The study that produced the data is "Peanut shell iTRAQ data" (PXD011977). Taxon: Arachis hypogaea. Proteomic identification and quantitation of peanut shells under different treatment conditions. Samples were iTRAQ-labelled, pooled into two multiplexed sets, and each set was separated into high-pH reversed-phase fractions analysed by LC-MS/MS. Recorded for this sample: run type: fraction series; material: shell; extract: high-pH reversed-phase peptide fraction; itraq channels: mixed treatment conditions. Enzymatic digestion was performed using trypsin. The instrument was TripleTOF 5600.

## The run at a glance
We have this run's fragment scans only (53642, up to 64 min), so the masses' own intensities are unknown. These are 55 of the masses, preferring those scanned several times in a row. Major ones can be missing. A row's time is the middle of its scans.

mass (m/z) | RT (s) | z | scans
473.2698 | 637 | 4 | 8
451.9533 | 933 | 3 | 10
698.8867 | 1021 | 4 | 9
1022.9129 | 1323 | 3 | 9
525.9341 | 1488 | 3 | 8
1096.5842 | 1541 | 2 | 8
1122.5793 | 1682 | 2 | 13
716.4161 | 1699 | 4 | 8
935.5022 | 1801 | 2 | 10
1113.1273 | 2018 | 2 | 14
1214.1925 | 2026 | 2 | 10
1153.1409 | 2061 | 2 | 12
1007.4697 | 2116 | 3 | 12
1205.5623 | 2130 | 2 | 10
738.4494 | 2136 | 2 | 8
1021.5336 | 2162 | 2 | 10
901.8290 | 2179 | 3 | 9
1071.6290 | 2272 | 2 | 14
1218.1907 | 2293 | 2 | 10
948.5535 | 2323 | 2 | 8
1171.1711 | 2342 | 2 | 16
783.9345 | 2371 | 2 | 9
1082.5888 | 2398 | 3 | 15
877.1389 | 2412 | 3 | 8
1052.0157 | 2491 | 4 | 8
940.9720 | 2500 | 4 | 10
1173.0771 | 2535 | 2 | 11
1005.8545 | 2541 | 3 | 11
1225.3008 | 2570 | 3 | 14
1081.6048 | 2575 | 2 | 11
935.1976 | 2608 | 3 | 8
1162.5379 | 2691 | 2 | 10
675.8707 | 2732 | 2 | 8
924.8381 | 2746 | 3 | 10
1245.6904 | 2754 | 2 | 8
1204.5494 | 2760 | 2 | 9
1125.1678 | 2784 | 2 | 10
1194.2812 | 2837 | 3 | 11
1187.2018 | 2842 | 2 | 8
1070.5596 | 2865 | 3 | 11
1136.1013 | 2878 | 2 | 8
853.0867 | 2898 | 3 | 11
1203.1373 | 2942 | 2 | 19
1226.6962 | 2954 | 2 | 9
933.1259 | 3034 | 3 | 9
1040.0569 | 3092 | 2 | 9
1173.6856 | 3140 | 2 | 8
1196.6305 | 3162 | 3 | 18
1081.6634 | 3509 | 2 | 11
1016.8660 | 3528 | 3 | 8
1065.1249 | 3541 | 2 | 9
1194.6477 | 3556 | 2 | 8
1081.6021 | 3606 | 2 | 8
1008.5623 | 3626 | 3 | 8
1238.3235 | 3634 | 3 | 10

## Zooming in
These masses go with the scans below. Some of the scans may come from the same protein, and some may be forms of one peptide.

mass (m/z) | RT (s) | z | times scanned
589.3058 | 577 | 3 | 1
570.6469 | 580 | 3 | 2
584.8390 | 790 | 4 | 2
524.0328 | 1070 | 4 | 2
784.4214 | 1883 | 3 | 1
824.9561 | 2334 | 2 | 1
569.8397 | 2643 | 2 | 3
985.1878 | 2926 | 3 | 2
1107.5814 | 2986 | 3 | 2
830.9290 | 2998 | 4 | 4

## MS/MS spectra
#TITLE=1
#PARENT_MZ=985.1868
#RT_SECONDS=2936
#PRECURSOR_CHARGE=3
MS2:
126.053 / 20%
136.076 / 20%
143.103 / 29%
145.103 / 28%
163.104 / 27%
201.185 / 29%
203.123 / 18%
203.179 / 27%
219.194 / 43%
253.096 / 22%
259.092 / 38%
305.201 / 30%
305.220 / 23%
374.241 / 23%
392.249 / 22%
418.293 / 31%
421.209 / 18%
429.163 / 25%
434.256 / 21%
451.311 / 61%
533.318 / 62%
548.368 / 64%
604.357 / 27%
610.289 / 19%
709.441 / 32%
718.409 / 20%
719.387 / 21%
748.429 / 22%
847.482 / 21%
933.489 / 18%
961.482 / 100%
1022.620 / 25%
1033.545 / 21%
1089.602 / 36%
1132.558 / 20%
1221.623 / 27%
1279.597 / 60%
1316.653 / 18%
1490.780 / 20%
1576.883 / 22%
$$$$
Annotated peaks: 451.311: y1 +K[+304.2054], 548.368: y2 +P, 1089.602: y7, 1033.545: y17++, 392.249: b1 +[+304.2054]-S
Possible identities:
1) [+304.2054]-SPIDNGADGIAFFIAAPDSEIPK[+304.2054] - 60%
Protein: Alpha-methyl-mannoside-specific lectin (Q70DJ5), if the peptide is right

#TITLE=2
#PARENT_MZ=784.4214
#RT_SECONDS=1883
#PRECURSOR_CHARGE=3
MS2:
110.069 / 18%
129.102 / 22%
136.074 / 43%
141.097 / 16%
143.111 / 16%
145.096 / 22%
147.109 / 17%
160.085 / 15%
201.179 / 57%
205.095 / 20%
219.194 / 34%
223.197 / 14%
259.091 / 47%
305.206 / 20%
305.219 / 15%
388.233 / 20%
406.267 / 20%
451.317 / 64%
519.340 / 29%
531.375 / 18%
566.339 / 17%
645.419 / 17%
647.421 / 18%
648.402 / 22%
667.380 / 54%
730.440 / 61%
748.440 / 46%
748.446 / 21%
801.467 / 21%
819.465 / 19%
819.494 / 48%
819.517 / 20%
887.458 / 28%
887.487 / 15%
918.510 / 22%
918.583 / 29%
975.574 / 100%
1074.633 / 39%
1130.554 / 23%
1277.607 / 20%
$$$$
Annotated peaks: 451.317: y1 +K[+304.2054], 566.339: y2 +D, 667.380: y3 +T, 887.487: y5 +GY, 1130.554: y8 +GGE, 1277.607: y9 +F, 406.267: b1 +[+304.2054]-T, 519.340: b2 +L, 748.446: b4 +QT, 819.494: b5 +A, 975.574: b7 +VG, 1074.633: b8 +V, 730.440: b4-H2O, 801.467: b5-H2O, 205.095: int FG, 136.074: Y immonium
Possible identities:
1) [+304.2054]-TLQTAVGVFGGEGYTDK[+304.2054] - 99%
Protein: Phosphoglycerate mutase-like protein (Ahy_A03g011783, A0A445DRQ5)

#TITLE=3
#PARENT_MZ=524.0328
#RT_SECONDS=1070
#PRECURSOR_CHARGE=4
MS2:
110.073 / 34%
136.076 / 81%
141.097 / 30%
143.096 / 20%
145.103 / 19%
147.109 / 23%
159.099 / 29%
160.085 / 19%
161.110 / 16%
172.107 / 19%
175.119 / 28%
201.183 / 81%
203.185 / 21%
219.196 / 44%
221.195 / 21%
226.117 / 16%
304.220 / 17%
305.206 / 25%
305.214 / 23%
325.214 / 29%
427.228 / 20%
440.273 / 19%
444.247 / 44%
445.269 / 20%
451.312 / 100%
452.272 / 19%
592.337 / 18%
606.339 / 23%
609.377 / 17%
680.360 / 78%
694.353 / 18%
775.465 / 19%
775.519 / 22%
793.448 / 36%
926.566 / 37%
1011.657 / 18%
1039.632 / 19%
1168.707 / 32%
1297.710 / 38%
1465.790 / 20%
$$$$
Annotated peaks: 451.312: y1 +K[+304.2054], 110.073: H immonium, 305.214: cleaved tag
Possible identities:
1) [+304.2054]-HNFSIGDVLPEEK[+304.2054] - 30%
Protein: Zinc finger PHD-type domain-containing protein (Ahy_B09g097310, A0A444XNZ6), if the peptide is right

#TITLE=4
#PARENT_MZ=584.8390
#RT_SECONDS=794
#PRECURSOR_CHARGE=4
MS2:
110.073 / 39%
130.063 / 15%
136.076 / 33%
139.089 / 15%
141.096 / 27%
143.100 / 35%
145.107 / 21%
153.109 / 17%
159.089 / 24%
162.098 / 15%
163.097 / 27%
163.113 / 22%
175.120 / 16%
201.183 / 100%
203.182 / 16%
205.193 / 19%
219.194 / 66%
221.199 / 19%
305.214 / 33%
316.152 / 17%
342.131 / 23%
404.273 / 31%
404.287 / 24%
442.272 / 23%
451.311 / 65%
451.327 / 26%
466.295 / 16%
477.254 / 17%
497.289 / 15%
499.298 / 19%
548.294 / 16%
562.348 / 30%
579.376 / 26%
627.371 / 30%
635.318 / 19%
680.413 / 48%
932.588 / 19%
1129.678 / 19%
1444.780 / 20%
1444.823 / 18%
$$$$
Annotated peaks: 451.311: y1 +K[+304.2054], 579.376: y2 +Q, 680.413: y3 +T, 442.272: b1 +[+304.2054]-H, 499.298: b2 +G, 466.295: b3++ +K[+304.2054], 1129.678: b5 +PT, 1444.823: b7 +WE, 562.348: y2-NH3, 110.073: H immonium, 159.089: W immonium
Possible identities:
1) [+304.2054]-HGK[+304.2054]PTWEVITQK[+304.2054] - 99%
Protein: Uncharacterized protein (Ahy_B10g105056, A0A444X716)

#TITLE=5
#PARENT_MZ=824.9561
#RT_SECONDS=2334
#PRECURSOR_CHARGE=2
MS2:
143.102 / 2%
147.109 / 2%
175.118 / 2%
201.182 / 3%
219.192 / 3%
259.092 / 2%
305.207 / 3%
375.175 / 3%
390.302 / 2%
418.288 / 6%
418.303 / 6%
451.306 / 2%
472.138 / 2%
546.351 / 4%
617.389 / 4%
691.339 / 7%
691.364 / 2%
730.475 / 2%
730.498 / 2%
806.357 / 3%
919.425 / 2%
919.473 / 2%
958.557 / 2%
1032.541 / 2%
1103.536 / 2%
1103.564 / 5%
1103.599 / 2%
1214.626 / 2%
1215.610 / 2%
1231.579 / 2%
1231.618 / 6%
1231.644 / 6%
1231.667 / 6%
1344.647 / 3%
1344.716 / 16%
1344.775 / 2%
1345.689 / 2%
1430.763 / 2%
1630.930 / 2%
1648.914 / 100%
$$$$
Annotated peaks: 175.118: y1 +R, 691.339: y6, 806.357: y7 +D, 1032.541: y9 +II, 1103.564: y10 +A, 1231.618: y11 +Q, 418.303: b1 +[+304.2054]-I, 546.351: b2 +Q, 617.389: b3 +A, 730.475: b4 +I, 390.302: a1, 1648.914: parent
Possible identities:
1) [+304.2054]-IQAIIDESVNSR - 99%
Protein: K Homology domain-containing protein (Ahy_A07g037314, A0A445CID4)

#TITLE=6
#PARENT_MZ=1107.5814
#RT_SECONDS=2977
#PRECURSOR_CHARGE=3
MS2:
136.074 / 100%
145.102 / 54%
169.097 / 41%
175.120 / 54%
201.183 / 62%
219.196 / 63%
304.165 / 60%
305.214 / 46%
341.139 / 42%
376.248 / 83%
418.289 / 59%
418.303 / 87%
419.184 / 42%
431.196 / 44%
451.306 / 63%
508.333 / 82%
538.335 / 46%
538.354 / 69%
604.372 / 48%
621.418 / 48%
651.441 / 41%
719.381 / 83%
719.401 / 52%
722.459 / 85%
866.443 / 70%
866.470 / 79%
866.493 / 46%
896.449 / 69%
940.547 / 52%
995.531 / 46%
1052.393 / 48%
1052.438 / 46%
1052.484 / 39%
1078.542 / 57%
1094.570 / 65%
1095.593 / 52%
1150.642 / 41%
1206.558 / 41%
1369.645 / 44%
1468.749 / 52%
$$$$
Annotated peaks: 538.354: y2 +SK[+304.2054], 651.441: y3 +I, 722.459: y4 +A, 418.289: y5++ +L, 418.303: b1 +[+304.2054]-L, 604.372: b2 +W, 719.401: b3 +D, 866.470: b4 +F, 1078.542: b6 +PD, 1468.749: b9 +QYV, 136.074: Y immonium, 305.214: cleaved tag
Possible identities:
1) [+304.2054]-LWDFPDQYVIEPTDGSSGSSLAISK[+304.2054] - 90%
Protein: SAC domain-containing protein (Ahy_Scaffold1g107201, A0A444WUZ4)

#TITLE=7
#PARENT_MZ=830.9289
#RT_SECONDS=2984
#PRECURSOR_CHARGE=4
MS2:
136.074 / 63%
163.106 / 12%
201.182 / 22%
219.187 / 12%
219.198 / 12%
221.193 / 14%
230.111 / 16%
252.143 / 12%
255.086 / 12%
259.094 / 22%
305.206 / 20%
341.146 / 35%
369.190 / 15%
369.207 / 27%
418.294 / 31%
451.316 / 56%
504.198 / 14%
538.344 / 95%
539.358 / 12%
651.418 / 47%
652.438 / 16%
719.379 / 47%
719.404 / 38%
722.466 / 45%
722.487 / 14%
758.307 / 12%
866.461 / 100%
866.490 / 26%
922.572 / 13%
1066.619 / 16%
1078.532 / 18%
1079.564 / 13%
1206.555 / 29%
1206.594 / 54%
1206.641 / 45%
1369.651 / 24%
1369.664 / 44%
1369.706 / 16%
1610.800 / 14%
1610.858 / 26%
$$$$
The same neutral mass as scan 6, in a different charge state and at about the same time. Shared peaks include that scan's b1, b3, b4, b6, y2 and y4.
Annotated peaks: 451.316: y1 +K[+304.2054], 538.344: y2 +S, 651.418: y3 +I, 722.466: y4 +A, 922.572: y6 +SL, 1066.619: y8 +GS, 1610.858: y14, 418.294: b1 +[+304.2054]-L, 719.404: b3 +WD, 866.461: b4 +F, 1078.532: b6 +PD, 1206.594: b7 +Q, 1369.664: b8 +Y, 341.146: int PDQ, 136.074: Y immonium
Possible identities:
1) [+304.2054]-LWDFPDQYVIEPTDGSSGSSLAISK[+304.2054] - 90%
Protein: SAC domain-containing protein (Ahy_Scaffold1g107201, A0A444WUZ4)

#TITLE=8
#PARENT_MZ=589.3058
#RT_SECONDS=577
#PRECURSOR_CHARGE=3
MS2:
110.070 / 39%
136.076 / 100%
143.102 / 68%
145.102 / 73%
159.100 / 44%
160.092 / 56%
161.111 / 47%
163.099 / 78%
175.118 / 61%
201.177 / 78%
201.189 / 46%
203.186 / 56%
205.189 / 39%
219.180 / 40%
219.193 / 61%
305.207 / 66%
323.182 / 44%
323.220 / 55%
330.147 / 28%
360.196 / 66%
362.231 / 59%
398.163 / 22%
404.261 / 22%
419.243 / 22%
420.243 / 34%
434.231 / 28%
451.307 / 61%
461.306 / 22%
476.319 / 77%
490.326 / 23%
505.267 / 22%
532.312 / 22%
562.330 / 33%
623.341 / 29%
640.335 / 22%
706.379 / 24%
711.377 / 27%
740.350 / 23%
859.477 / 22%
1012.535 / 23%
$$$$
Annotated peaks: none
Possible identities: no peptide assigned

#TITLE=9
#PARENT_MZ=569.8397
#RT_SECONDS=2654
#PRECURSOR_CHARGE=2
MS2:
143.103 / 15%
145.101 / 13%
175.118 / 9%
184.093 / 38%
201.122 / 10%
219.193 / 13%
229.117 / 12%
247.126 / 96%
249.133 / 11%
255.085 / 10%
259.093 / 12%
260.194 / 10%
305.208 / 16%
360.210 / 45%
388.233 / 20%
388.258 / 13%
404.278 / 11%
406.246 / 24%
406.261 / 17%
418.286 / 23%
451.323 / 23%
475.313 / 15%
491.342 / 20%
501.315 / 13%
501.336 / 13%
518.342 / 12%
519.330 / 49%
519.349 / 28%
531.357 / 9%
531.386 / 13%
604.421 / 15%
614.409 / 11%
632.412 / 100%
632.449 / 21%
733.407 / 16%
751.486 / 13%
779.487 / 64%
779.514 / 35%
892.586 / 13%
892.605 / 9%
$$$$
Annotated peaks: 175.118: y1 +R, 388.233: y3 +NV, 501.315: y4 +L, 733.407: y6 +TM, 406.261: b1 +[+304.2054]-T
Possible identities:
1) [+304.2054]-TTMLNVR - 65%
Protein: Glycosyltransferases (Ahy_B06g082154, A0A444YN32), if the peptide is right

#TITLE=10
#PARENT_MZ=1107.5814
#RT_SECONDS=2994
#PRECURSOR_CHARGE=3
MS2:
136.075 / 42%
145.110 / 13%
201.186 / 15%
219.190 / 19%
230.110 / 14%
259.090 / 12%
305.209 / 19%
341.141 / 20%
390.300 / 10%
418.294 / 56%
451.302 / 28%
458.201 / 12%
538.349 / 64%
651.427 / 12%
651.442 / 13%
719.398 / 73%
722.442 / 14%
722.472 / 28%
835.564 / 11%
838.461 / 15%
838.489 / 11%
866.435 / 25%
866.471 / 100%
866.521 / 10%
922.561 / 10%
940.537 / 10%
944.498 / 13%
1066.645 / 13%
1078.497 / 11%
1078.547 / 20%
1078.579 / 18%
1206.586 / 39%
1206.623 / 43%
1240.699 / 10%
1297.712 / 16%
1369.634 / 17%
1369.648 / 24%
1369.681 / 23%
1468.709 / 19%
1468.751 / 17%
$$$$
The same precursor as scan 6 and at about the same time. Recurring here: that scan's b1, b3, b4, b6, b9, y2, y3 and y4.
Annotated peaks: 538.349: y2 +SK[+304.2054], 651.427: y3 +I, 722.472: y4 +A, 835.564: y5 +L, 1066.645: y8 +GSS, 1240.699: y10 +SS, 1297.712: y11 +G, 418.294: b1 +[+304.2054]-L, 719.398: b3 +WD, 866.471: b4 +F, 1078.547: b6 +PD, 1206.623: b7 +Q, 1369.681: b8 +Y, 1468.751: b9 +V, 390.300: a1, 136.075: Y immonium
Possible identities:
1) [+304.2054]-LWDFPDQYVIEPTDGSSGSSLAISK[+304.2054] - 99%
Protein: SAC domain-containing protein (Ahy_Scaffold1g107201, A0A444WUZ4)

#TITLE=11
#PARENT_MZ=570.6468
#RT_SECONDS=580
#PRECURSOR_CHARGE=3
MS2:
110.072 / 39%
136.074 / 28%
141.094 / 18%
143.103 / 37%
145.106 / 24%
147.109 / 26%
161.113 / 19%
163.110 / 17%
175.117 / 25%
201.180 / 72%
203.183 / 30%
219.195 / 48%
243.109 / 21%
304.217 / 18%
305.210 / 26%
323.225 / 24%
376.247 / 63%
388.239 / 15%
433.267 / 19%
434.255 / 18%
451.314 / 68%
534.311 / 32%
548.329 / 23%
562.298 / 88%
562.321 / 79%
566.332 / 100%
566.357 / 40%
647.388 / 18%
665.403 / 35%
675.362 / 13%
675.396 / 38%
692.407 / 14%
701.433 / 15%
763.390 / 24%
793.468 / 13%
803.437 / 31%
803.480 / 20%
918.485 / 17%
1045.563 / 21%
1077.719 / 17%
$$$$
Annotated peaks: 451.314: y1 +K[+304.2054], 566.332: y2 +D, 665.403: y3 +V, 793.468: y4 +Q, 376.247: b1 +[+304.2054]-A, 433.267: b2 +G, 562.321: b3 +E, 675.396: b4 +L, 803.437: b5 +Q, 1045.563: b7 +NQ, 548.329: y2-H2O, 647.388: y3-H2O, 388.239: y4-H2O++, 534.311: a3, 305.210: cleaved tag
Possible identities:
1) [+304.2054]-AGELQNQVDK[+304.2054] - 99%
Protein: Uncharacterized protein (Ahy_B10g105056, A0A444X716)

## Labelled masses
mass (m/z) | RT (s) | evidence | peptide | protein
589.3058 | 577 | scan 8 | no label | -
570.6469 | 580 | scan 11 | [+304.2054]-AGELQNQVDK[+304.2054] | Uncharacterized protein (A0A444X716)
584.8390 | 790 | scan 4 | [+304.2054]-HGK[+304.2054]PTWEVITQK[+304.2054] | Uncharacterized protein (A0A444X716)
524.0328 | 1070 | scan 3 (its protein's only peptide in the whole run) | [+304.2054]-HNFSIGDVLPEEK[+304.2054] (only a guess) | Zinc finger PHD-type domain-containing protein (A0A444XNZ6), if the peptide is right (rests on one peptide)
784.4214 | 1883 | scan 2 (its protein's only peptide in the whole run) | [+304.2054]-TLQTAVGVFGGEGYTDK[+304.2054] | Phosphoglycerate mutase-like protein (A0A445DRQ5) (rests on one peptide)
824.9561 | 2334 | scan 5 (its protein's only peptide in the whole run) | [+304.2054]-IQAIIDESVNSR | K Homology domain-containing protein (A0A445CID4) (rests on one peptide)
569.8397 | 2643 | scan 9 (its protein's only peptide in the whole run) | [+304.2054]-TTMLNVR (uncertain) | Glycosyltransferases (A0A444YN32), if the peptide is right (rests on one peptide)
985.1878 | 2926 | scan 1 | [+304.2054]-SPIDNGADGIAFFIAAPDSEIPK[+304.2054] (uncertain) | Alpha-methyl-mannoside-specific lectin (Q70DJ5), if the peptide is right
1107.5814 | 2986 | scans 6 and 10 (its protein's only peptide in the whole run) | [+304.2054]-LWDFPDQYVIEPTDGSSGSSLAISK[+304.2054] | SAC domain-containing protein (A0A444WUZ4) (rests on one peptide)
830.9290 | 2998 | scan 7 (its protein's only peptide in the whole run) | [+304.2054]-LWDFPDQYVIEPTDGSSGSSLAISK[+304.2054] | SAC domain-containing protein (A0A444WUZ4) (rests on one peptide)

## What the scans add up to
- Scans 4 and 11: 2 peptides of Uncharacterized protein (Ahy_B10g105056, A0A444X716). These scans cover residues 123-132 and 237-248 of its 453 residues.